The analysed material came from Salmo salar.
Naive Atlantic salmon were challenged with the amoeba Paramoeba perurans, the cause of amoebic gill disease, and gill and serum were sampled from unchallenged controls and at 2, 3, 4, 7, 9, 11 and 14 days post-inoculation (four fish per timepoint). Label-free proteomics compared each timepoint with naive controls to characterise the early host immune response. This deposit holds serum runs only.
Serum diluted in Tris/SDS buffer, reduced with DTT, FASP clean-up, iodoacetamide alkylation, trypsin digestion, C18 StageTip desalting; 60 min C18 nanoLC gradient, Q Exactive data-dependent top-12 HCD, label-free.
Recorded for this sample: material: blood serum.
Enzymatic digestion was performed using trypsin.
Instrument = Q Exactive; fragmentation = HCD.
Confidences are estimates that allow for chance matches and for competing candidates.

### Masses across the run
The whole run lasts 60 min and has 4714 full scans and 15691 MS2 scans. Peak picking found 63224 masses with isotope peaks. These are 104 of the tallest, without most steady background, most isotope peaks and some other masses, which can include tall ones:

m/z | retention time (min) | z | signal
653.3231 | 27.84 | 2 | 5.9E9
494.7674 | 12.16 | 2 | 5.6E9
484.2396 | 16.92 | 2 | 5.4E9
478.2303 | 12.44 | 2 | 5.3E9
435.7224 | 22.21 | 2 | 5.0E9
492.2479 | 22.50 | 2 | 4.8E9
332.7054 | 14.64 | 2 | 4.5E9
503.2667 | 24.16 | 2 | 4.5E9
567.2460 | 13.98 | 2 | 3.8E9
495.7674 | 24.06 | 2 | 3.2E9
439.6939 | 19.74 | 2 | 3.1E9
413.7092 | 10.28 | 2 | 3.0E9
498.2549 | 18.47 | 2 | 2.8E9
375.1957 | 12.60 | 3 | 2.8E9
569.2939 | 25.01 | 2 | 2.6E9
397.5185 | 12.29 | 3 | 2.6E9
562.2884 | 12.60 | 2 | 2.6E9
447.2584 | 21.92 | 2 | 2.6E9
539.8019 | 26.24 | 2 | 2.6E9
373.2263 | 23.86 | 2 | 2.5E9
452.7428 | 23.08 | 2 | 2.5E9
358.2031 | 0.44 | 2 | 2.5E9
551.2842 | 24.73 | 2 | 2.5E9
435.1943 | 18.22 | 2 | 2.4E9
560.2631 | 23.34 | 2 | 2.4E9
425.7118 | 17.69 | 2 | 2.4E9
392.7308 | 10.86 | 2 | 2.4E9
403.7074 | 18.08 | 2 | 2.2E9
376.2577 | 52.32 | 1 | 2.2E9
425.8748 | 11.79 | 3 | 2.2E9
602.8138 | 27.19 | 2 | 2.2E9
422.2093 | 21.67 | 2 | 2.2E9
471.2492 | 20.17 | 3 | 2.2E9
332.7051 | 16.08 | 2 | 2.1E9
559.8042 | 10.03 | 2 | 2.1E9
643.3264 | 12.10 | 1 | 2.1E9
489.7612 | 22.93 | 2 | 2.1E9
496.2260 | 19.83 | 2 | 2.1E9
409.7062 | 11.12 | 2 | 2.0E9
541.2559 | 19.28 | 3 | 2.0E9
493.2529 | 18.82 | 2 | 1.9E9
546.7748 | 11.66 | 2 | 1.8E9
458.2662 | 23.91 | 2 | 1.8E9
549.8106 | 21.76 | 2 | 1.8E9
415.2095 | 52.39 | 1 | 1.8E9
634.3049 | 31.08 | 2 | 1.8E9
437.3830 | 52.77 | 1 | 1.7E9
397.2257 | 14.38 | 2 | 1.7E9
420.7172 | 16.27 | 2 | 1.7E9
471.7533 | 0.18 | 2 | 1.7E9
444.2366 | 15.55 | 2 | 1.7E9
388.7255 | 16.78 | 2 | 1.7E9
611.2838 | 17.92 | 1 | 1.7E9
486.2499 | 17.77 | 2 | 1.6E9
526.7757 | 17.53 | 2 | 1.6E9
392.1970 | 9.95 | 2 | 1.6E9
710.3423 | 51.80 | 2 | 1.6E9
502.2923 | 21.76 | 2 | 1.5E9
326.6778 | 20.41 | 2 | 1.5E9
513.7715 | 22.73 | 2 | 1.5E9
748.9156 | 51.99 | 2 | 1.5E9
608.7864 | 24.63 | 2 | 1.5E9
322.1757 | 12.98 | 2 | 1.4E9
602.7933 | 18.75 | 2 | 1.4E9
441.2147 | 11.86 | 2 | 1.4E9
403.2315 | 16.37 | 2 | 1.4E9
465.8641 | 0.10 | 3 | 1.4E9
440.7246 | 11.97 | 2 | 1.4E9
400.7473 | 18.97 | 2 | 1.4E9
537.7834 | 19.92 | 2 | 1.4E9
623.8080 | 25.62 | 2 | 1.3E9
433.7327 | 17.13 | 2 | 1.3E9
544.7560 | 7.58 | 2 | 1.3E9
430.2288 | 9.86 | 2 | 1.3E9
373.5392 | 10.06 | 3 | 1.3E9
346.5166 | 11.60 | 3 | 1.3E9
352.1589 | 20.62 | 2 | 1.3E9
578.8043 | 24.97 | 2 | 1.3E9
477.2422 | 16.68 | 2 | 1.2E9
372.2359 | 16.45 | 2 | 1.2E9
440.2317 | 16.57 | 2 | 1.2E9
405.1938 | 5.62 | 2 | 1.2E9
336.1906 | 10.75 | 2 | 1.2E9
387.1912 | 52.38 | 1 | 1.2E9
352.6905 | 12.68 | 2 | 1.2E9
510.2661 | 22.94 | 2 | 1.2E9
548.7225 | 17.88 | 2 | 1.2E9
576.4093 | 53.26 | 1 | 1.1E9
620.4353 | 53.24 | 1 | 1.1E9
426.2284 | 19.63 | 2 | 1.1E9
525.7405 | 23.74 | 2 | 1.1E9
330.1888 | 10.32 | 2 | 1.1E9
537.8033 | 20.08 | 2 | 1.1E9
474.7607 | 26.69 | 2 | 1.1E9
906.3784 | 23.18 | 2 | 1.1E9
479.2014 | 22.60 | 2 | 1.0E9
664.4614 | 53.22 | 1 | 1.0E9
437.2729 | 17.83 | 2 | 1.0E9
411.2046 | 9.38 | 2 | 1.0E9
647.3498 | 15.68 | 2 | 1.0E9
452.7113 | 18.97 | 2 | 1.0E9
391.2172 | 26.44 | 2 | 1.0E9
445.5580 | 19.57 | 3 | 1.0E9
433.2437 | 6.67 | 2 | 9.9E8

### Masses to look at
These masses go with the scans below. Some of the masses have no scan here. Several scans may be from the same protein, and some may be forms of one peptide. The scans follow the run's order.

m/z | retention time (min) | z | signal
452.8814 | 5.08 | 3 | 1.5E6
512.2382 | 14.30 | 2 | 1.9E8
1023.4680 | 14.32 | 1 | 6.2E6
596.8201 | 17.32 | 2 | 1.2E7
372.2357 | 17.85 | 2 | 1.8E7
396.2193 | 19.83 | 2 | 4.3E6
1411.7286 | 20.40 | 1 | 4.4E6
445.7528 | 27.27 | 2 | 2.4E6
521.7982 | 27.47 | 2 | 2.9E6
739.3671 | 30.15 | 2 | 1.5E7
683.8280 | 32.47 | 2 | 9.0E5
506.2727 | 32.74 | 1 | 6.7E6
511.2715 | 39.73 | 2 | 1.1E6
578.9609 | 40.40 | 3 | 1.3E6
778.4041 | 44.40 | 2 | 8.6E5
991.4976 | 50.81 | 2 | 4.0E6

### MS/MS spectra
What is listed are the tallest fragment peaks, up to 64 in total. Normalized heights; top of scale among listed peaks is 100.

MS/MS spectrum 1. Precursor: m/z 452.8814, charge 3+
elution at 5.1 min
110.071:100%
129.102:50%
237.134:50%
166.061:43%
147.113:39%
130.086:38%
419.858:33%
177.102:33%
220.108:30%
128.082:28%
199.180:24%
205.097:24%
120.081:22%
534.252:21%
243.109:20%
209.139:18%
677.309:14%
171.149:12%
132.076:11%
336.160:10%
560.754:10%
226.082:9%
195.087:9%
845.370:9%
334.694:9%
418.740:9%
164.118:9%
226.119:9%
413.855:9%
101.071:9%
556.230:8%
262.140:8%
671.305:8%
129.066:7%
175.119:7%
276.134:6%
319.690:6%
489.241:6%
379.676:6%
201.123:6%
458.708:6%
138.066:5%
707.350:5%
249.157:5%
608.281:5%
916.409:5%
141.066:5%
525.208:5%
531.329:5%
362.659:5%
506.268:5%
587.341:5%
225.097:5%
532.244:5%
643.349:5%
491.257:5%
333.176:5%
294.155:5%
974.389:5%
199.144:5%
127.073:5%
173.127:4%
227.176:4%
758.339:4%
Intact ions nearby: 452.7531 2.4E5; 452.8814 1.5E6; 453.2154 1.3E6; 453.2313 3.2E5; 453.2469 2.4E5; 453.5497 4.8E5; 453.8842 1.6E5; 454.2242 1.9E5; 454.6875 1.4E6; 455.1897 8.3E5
Explained peaks: 147.11 (y(1) +K); 262.14 (y(2) +D); 333.18 (y(3) +A); 534.25 (y(5) +SN); 671.31 (y(6) +H); 336.16 (y(6)++); 758.34 (y(7) +S); 379.68 (y(7)++); 845.37 (y(8) +S); 916.41 (y(9) +A); 458.71 (y(9)++); 532.24 (y(10)++ +F); 560.75 (y(11)++ +G); 419.86 (y(12)+++ +H); 237.13 (b(2) +VH); 294.16 (b(3) +G); 129.10 (y(1)-H2O); 130.09 (y(1)-NH3); 209.14 (a(2)); 177.10 (int. GF-CO); 195.09 (int. HG); 205.10 (int. GF); 225.10 (int. SH); 276.13 (int. GFA); 110.07 (imm H); 120.08 (imm F)
Likeliest peptide: VHGFASSHSNADK [very strong, 99%]

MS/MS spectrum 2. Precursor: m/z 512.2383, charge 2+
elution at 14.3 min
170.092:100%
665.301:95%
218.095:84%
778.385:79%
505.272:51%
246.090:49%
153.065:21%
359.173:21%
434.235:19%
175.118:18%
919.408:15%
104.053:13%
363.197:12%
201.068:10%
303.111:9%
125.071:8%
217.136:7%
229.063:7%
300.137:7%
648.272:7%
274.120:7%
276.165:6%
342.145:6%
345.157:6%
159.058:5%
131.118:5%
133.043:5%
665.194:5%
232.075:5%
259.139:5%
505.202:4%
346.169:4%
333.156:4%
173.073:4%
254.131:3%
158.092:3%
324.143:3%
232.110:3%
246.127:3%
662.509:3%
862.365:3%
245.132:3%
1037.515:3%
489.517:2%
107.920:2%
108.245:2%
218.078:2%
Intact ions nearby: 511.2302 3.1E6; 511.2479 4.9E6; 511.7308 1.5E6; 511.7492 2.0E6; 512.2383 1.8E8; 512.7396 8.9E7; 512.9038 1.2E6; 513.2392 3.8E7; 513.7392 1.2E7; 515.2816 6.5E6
Explained peaks: 175.12 (y(1) +R); 276.17 (y(2) +T); 363.20 (y(3) +S); 434.24 (y(4) +A); 505.27 (y(5) +A); 665.30 (y(6) +C[Carbamidomethyl]); 333.16 (y(6)++); 778.39 (y(7) +L); 246.09 (b(2) +NM); 359.17 (b(3) +L); 158.09 (y(1)-NH3); 259.14 (y(2)-NH3); 346.17 (y(3)-NH3); 648.27 (y(6)-NH3); 229.06 (b(2)-NH3); 342.15 (b(3)-NH3); 218.10 (a(2)); 217.14 (int. ML-CO); 232.08 (int. C[Carbamidomethyl]A); 245.13 (int. ML); 246.13 (int. LC[Carbamidomethyl]-CO); 274.12 (int. LC[Carbamidomethyl]); 303.11 (int. C[Carbamidomethyl]AA); 345.16 (int. LC[Carbamidomethyl]A); 104.05 (imm M); 133.04 (imm C(cam))
Likeliest peptide: NMLC[Carbamidomethyl]AASTR [very strong, 99%]

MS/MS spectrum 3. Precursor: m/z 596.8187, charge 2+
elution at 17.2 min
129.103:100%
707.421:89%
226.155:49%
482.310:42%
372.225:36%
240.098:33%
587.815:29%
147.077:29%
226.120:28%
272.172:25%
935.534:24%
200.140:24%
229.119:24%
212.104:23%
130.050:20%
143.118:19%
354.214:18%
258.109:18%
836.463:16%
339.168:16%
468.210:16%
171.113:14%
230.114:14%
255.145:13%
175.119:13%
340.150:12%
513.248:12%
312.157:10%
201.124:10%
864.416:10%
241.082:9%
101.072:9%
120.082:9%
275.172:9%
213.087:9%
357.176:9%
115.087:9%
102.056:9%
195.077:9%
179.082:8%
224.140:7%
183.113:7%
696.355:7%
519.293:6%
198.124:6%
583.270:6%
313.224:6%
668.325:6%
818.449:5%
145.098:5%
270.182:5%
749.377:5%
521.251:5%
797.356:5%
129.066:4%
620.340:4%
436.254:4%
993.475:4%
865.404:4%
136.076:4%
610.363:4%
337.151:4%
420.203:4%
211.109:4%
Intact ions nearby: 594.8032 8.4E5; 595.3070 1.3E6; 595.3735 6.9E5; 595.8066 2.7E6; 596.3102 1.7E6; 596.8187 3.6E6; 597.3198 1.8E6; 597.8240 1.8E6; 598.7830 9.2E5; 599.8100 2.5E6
Explained peaks: 175.12 (y(1) +R); 272.17 (y(2) +P); 482.31 (y(4) +PI); 610.36 (y(5) +Q); 707.42 (y(6) +P); 354.21 (y(6)++); 836.46 (y(7) +E); 935.53 (y(8) +V); 258.11 (b(2) +QE); 357.18 (b(3) +V); 583.27 (b(5) +EP); 255.15 (y(2)-NH3); 818.45 (y(7)-H2O); 240.10 (b(2)-H2O); 241.08 (b(2)-NH3); 339.17 (b(3)-H2O); 340.15 (b(3)-NH3); 468.21 (b(4)-H2O); 101.07 (a(1)); 230.11 (a(2)); 587.82 (p-H2O++); 198.12 (int. PQ-CO); 201.12 (int. EV-CO); 211.11 (int. EV-H2O); 226.12 (int. PQ); 229.12 (int. EV); 436.25 (int. PQPI); 102.06 (imm E)
Likeliest peptide: QEVEPQPIPR [very strong, 99%]

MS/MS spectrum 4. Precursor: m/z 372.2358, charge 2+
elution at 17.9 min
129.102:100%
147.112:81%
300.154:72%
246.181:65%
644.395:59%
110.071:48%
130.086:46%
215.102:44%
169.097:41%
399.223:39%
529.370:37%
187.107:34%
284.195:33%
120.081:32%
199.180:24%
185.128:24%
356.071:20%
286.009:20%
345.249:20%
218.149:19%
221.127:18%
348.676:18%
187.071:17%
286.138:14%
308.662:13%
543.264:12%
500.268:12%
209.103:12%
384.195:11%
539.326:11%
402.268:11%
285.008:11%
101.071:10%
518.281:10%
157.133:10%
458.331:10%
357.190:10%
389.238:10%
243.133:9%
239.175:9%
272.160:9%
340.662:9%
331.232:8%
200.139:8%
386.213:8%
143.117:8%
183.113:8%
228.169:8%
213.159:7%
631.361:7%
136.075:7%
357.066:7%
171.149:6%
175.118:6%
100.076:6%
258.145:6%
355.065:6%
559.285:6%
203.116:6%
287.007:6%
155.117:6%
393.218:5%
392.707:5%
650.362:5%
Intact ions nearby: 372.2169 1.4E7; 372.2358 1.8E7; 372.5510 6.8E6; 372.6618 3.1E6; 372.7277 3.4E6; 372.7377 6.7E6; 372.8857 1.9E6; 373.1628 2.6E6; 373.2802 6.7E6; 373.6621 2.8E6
Explained peaks: 147.11 (y(1) +K); 246.18 (y(2) +V); 345.25 (y(3) +V); 458.33 (y(4) +L); 529.37 (y(5) +A); 644.40 (y(6) +D); 215.10 (b(2) +VD); 286.14 (b(3) +A); 399.22 (b(4) +L); 129.10 (y(1)-H2O); 130.09 (y(1)-NH3); 228.17 (y(2)-H2O); 187.11 (a(2)); 258.15 (a(3)); 284.20 (int. ALV); 300.15 (int. DAL)
Likeliest peptide: VDALVVK [very strong, 99%]

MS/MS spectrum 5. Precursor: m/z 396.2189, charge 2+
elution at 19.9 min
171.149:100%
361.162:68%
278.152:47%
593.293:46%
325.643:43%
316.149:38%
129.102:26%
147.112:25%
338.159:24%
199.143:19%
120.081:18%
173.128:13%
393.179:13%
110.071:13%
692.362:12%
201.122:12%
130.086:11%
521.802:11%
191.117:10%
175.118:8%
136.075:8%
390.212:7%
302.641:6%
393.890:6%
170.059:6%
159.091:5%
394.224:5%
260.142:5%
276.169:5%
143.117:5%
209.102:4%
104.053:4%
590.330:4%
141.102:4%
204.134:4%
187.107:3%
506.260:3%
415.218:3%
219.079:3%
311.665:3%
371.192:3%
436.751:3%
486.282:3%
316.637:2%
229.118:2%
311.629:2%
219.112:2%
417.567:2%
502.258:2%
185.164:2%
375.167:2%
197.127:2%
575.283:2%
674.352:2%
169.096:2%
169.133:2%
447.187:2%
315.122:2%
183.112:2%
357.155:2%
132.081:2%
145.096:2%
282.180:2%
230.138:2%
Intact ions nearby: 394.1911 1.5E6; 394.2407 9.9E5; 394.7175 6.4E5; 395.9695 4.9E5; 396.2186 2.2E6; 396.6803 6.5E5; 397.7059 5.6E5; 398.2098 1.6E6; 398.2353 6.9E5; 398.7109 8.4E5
Explained peaks: 147.11 (y(1) +K); 278.15 (y(2) +M); 393.18 (y(3) +D); 506.26 (y(4) +L); 593.29 (y(5) +S); 692.36 (y(6) +V); 199.14 (b(2) +VV); 129.10 (y(1)-H2O); 130.09 (y(1)-NH3); 260.14 (y(2)-H2O); 375.17 (y(3)-H2O); 575.28 (y(5)-H2O); 674.35 (y(6)-H2O); 171.15 (a(2)); 169.10 (int. VS-H2O); 173.13 (int. SL-CO); 183.11 (int. SL-H2O); 187.11 (int. VS); 201.12 (int. SL); 229.12 (int. LD); 316.15 (int. SLD); 415.22 (int. VSLD); 447.19 (int. SLDM); 104.05 (imm M)
Likeliest peptide: VVSLDMK [very strong, 99%]

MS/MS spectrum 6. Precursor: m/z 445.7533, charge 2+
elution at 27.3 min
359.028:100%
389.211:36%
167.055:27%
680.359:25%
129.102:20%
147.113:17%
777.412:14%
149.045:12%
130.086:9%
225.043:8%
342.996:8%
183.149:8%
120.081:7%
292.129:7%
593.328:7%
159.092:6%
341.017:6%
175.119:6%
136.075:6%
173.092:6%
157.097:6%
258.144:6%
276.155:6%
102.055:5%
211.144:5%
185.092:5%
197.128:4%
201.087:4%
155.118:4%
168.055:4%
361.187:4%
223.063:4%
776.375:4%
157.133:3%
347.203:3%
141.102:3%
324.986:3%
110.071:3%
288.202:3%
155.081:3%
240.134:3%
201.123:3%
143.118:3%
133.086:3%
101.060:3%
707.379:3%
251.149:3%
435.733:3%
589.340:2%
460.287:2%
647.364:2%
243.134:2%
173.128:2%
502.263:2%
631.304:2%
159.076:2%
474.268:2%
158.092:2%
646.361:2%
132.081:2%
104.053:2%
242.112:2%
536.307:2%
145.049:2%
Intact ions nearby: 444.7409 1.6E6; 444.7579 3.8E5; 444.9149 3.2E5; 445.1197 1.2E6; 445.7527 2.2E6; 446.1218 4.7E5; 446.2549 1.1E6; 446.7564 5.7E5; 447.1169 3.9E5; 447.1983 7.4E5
Explained peaks: 147.11 (y(1) +K); 276.16 (y(2) +E); 536.31 (y(4) +FL); 593.33 (y(5) +G); 680.36 (y(6) +S); 777.41 (y(7) +P); 389.21 (y(7)++); 211.14 (b(2) +LP); 502.26 (b(5) +SGF); 129.10 (y(1)-H2O); 130.09 (y(1)-NH3); 258.14 (y(2)-H2O); 183.15 (a(2)); 474.27 (a(5)); 242.11 (int. PSG); 292.13 (int. SGF); 631.30 (int. PSGFLE); 102.06 (imm E); 120.08 (imm F)
Likeliest peptide: LPSGFLEK [very strong, 99%]

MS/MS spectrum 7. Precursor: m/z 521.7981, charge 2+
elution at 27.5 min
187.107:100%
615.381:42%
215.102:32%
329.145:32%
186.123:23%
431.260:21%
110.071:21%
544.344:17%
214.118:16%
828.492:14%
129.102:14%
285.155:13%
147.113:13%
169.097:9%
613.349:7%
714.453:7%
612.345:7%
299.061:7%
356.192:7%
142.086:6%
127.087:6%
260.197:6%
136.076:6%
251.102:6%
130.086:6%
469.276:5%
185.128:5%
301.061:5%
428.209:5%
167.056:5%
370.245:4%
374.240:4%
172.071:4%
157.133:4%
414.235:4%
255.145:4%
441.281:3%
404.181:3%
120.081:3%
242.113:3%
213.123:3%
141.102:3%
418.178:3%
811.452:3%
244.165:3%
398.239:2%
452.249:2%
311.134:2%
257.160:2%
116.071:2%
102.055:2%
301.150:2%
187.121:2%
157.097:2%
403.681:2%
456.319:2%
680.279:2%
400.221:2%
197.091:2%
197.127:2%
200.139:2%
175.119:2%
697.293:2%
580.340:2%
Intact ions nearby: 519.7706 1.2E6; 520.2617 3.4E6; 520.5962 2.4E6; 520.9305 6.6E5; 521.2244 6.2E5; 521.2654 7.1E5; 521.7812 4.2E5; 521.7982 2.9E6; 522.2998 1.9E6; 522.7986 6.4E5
Explained peaks: 147.11 (y(1) +K); 260.20 (y(2) +I); 374.24 (y(3) +N); 431.26 (y(4) +G); 544.34 (y(5) +I); 615.38 (y(6) +A); 714.45 (y(7) +V); 828.49 (y(8) +N); 215.10 (b(2) +DV); 329.15 (b(3) +N); 428.21 (b(4) +V); 129.10 (y(1)-H2O); 130.09 (y(1)-NH3); 414.24 (y(4)-NH3); 197.09 (b(2)-H2O); 311.13 (b(3)-H2O); 187.11 (a(2)); 301.15 (a(3)); 400.22 (a(4)); 157.13 (int. AI-CO); 172.07 (int. GN); 185.13 (int. AI); 186.12 (int. VN-CO); 214.12 (int. VN); 285.16 (int. NVA); 356.19 (int. AIGN); 398.24 (int. NVAI)
Likeliest peptide: DVNVAIGNIK [very strong, 99%]

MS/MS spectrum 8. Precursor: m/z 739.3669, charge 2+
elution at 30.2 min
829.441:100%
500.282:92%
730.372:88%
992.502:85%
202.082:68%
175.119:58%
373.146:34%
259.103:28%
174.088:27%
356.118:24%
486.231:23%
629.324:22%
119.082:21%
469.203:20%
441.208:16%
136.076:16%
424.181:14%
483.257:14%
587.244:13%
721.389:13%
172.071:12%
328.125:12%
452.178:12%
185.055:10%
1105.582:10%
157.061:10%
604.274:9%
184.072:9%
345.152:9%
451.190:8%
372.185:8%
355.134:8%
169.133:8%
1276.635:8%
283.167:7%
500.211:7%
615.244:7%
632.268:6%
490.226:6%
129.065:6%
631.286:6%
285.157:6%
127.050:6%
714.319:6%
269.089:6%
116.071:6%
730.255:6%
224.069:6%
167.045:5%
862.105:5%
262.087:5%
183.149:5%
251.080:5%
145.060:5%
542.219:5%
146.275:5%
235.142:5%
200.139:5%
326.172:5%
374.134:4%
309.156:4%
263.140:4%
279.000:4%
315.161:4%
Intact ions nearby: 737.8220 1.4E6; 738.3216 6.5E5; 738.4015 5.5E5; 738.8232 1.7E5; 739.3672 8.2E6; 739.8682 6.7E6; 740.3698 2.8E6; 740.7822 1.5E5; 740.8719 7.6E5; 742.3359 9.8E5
Explained peaks: 175.12 (y(1) +R); 500.28 (y(4) +PLD); 629.32 (y(5) +E); 730.37 (y(6) +T); 829.44 (y(7) +V); 992.50 (y(8) +Y); 1105.58 (y(9) +L); 202.08 (b(2) +NS); 259.10 (b(3) +G); 373.15 (b(4) +N); 486.23 (b(5) +L); 483.26 (y(4)-NH3); 184.07 (b(2)-H2O); 185.06 (b(2)-NH3); 355.13 (b(4)-H2O); 356.12 (b(4)-NH3); 469.20 (b(5)-NH3); 631.29 (b(6)-H2O); 632.27 (b(6)-NH3); 174.09 (a(2)); 345.15 (a(4)); 127.05 (int. SG-H2O); 145.06 (int. SG); 172.07 (int. GN); 235.14 (int. YV-CO); 263.14 (int. YV); 285.16 (int. GNL); 326.17 (int. PLD); 372.19 (int. SGNL); 136.08 (imm Y)
Likeliest peptide: NSGNLYVTEPLDR [very strong, 99%]

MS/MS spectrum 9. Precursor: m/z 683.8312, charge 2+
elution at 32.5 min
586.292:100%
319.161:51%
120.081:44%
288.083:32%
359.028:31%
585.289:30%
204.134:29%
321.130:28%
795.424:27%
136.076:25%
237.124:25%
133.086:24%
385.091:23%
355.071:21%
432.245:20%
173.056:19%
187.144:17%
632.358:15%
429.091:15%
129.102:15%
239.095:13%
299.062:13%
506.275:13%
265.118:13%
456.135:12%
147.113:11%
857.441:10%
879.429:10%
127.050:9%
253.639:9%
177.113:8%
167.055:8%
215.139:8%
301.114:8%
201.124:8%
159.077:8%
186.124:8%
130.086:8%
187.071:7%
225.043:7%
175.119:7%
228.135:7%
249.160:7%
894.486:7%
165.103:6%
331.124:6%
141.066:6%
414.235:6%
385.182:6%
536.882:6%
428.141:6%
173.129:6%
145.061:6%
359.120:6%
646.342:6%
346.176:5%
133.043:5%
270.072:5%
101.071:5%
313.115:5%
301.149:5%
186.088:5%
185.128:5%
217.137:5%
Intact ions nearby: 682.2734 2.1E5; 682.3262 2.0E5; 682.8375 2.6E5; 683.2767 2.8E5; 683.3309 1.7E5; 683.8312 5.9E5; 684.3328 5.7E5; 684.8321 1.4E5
Explained peaks: 147.11 (y(1) +K); 204.13 (y(2) +G); 319.16 (y(3) +D); 432.25 (y(4) +I); 632.36 (y(6) +SI); 795.42 (y(7) +Y); 894.49 (y(8) +V); 173.06 (b(2) +GD); 288.08 (b(3) +D); 359.12 (b(4) +A); 129.10 (y(1)-H2O); 130.09 (y(1)-NH3); 186.12 (y(2)-H2O); 301.15 (y(3)-H2O); 414.24 (y(4)-H2O); 270.07 (b(3)-H2O); 456.14 (b(5)-NH3); 145.06 (a(2)); 331.12 (a(4)); 301.11 (int. DAN); 136.08 (imm Y)
Likeliest peptide: GDDANVYSIIDGK [strong, 90%]

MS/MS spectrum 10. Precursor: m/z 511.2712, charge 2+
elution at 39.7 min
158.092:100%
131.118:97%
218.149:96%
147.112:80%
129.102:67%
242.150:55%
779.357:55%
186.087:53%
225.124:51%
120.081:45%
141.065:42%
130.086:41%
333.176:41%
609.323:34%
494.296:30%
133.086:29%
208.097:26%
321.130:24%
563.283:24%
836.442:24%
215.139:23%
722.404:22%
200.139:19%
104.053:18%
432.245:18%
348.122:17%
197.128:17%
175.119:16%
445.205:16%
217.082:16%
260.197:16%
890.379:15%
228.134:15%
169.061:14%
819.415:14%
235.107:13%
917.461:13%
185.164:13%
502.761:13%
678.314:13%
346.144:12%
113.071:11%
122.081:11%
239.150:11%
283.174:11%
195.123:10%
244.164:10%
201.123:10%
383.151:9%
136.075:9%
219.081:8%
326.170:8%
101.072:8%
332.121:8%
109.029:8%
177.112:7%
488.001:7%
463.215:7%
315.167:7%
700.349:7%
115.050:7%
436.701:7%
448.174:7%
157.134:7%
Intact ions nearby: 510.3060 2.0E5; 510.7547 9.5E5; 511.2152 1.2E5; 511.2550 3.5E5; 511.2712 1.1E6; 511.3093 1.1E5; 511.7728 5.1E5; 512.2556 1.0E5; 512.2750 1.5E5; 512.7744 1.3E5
Explained peaks: 147.11 (y(1) +K); 260.20 (y(2) +L); 494.30 (y(4) +SF); 609.32 (y(5) +D); 722.40 (y(6) +I); 836.44 (y(7) +N); 186.09 (b(2) +NA); 129.10 (y(1)-H2O); 130.09 (y(1)-NH3); 819.42 (y(7)-NH3); 169.06 (b(2)-NH3); 158.09 (a(2)); 463.22 (int. IDSF); 120.08 (imm F)
Likeliest peptide: NANIDSFLK [very strong, 99%]
Apparently also in the isolation window: LQTDMVDAK, 2+, precursor 510.76. Ions: 218.15 (y(2)); 242.15 (b(2)); 333.18 (y(3)); 432.25 (y(4)); 563.28 (y(5)); 678.31 (y(6)); 779.36 (y(7))

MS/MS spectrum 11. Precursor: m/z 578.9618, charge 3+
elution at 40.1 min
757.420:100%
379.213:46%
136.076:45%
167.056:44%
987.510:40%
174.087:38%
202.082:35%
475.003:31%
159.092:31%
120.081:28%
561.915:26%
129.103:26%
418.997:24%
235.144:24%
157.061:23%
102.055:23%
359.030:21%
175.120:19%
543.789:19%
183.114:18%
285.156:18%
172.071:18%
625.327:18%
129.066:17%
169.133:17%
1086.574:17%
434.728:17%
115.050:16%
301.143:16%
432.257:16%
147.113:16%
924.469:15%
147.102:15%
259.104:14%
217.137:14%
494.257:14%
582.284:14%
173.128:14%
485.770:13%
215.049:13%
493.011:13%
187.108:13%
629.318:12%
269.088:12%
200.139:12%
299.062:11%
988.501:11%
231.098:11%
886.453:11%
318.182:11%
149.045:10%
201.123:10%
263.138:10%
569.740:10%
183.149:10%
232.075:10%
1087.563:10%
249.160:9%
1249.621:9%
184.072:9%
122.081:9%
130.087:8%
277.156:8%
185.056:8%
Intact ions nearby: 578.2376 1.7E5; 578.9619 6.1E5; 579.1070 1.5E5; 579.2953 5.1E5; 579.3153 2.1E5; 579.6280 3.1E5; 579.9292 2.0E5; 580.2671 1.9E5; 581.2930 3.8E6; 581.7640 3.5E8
Relative to scan 8, the neutral mass is about 257.14 Da heavier. Recurring here: that scan's b(2) and b(3). Moved by the same mass: scan 8's y(1) to 432.26 (y(3) here), y(4) to 757.42 (y(6) here), y(5) to 886.45 (y(7) here), y(6) to 987.51 (y(8) here), y(7) to 1086.57 (y(9) here).
Explained peaks: 147.11 (y(1) +K); 432.26 (y(3) +RE); 757.42 (y(6) +PLD); 379.21 (y(6)++); 886.45 (y(7) +E); 987.51 (y(8) +T); 494.26 (y(8)++); 1086.57 (y(9) +V); 543.79 (y(9)++); 1249.62 (y(10) +Y); 625.33 (y(10)++); 202.08 (b(2) +NS); 259.10 (b(3) +G); 129.10 (y(1)-H2O); 130.09 (y(1)-NH3); 434.73 (y(7)-H2O++); 184.07 (b(2)-H2O); 185.06 (b(2)-NH3); 174.09 (a(2)); 285.16 (int. GNL); 102.06 (imm E); 136.08 (imm Y)
Likeliest peptide: NSGNLYVTEPLDREK [very strong, 99%]

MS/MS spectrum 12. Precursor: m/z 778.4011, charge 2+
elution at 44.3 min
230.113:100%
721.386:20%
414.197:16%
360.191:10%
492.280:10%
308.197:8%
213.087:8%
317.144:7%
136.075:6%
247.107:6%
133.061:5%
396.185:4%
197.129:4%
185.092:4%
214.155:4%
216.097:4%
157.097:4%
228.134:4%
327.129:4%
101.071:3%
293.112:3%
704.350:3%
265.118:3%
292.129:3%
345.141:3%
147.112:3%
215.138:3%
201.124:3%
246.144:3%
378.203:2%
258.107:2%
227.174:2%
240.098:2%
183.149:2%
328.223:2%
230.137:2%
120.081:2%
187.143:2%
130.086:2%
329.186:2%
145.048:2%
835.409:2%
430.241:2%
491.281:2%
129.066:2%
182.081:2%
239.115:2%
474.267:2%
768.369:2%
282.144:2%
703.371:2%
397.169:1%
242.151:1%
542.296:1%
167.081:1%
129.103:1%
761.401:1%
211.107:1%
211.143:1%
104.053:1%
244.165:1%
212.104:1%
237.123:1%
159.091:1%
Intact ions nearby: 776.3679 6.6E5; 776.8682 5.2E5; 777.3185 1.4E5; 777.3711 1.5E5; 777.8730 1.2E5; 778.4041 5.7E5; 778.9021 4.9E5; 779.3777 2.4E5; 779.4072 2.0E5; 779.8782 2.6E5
Explained peaks: 133.06 (y(1) +N); 230.11 (y(2) +P); 317.14 (y(3) +S); 414.20 (y(4) +P); 721.39 (y(7) +PPL); 265.12 (b(2) +YT); 378.20 (b(3) +I); 491.28 (b(4) +L); 835.41 (b(7) +SQE); 212.10 (y(2)-H2O); 213.09 (y(2)-NH3); 396.19 (y(4)-H2O); 397.17 (y(4)-NH3); 703.37 (y(7)-H2O); 704.35 (y(7)-NH3); 247.11 (b(2)-H2O); 360.19 (b(3)-H2O); 237.12 (a(2)); 157.10 (int. PS-CO); 167.08 (int. PS-H2O); 183.15 (int. PL-CO); 185.09 (int. PS); 187.14 (int. TI-CO); 197.13 (int. TI-H2O); 201.12 (int. LS); 211.14 (int. PL); 215.14 (int. TI); 216.10 (int. SQ); 227.17 (int. IL); 240.10 (int. QE-H2O); 258.11 (int. QE); 282.14 (int. PSP); 308.20 (int. PPL); 327.13 (int. SQE-H2O); 328.22 (int. TIL); 345.14 (int. SQE); 492.28 (int. PPLPS); 101.07 (imm Q); 136.08 (imm Y)
Likeliest peptide: YTILSQEPPLPSPN [very strong, 99%]

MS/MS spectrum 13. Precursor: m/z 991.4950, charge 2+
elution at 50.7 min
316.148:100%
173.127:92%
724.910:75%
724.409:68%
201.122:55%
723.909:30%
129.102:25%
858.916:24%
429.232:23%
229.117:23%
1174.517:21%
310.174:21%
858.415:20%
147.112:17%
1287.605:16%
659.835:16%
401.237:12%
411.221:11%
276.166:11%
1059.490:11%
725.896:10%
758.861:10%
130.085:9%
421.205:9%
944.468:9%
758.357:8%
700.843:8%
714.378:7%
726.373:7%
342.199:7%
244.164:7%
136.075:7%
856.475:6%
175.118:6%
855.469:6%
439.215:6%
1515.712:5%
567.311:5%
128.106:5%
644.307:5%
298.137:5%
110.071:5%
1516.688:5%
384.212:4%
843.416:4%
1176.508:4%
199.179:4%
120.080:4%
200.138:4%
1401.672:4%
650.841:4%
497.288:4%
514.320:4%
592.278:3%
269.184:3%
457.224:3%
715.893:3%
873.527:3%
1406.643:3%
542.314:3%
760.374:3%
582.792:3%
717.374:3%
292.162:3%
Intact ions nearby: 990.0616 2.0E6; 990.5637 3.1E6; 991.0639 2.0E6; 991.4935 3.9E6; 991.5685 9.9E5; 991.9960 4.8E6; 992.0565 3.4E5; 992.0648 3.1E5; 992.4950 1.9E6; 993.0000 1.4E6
Explained peaks: -
Likeliest peptide: no peptide assigned

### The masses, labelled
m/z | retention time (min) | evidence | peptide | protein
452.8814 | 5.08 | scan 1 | VHGFASSHSNADK | Perforin-1-like (A0A1S3LHF2)
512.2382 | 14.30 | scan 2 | NMLC[Carbamidomethyl]AASTR | trypsin (M4V2E4)
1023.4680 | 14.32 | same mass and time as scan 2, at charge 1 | NMLC[Carbamidomethyl]AASTR | trypsin (M4V2E4)
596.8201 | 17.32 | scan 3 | QEVEPQPIPR | spp2
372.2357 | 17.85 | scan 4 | VDALVVK | Cadherin-1 (A0A1S3PUT7)
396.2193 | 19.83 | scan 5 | VVSLDMK | Bifunctional epoxide hydrolase 2 isoform X1 (A0ABM3E855)
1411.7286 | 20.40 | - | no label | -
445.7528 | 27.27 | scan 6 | LPSGFLEK | Bifunctional epoxide hydrolase 2 isoform X1 (A0ABM3E855)
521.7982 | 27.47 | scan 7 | DVNVAIGNIK | a variant or close relative of TBA
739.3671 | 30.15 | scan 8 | NSGNLYVTEPLDR | Cadherin-1 (A0A1S3PUT7)
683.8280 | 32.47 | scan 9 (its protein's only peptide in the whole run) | GDDANVYSIIDGK | Uncharacterized protein isoform X1 (A0A1S3MX36) (rests on one peptide)
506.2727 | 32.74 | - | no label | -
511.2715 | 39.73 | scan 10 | NANIDSFLK | Perforin-1-like (A0A1S3LHF2)
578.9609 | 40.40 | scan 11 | NSGNLYVTEPLDREK | Cadherin-1 (A0A1S3PUT7)
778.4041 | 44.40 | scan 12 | YTILSQEPPLPSPN | Cadherin-1 (A0A1S3PUT7)
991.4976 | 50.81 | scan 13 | no label | -

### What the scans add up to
- Scans 1 and 10: 2 peptides of Perforin-1-like (LOC106566444, A0A1S3LHF2). These scans cover residues 152-164 and 318-326 of its 524 residues.
- Scans 4, 8, 11 and 12: 4 peptides of Cadherin-1 (LOC106587268, A0A1S3PUT7). These scans cover residues 215-229, 306-319 and 393-399 of its 881 residues.
- Scans 5 and 6: 2 peptides of Bifunctional epoxide hydrolase 2 isoform X1 (LOC106604359, A0ABM3E855). These scans cover residues 33-40 and 286-292 of its 559 residues.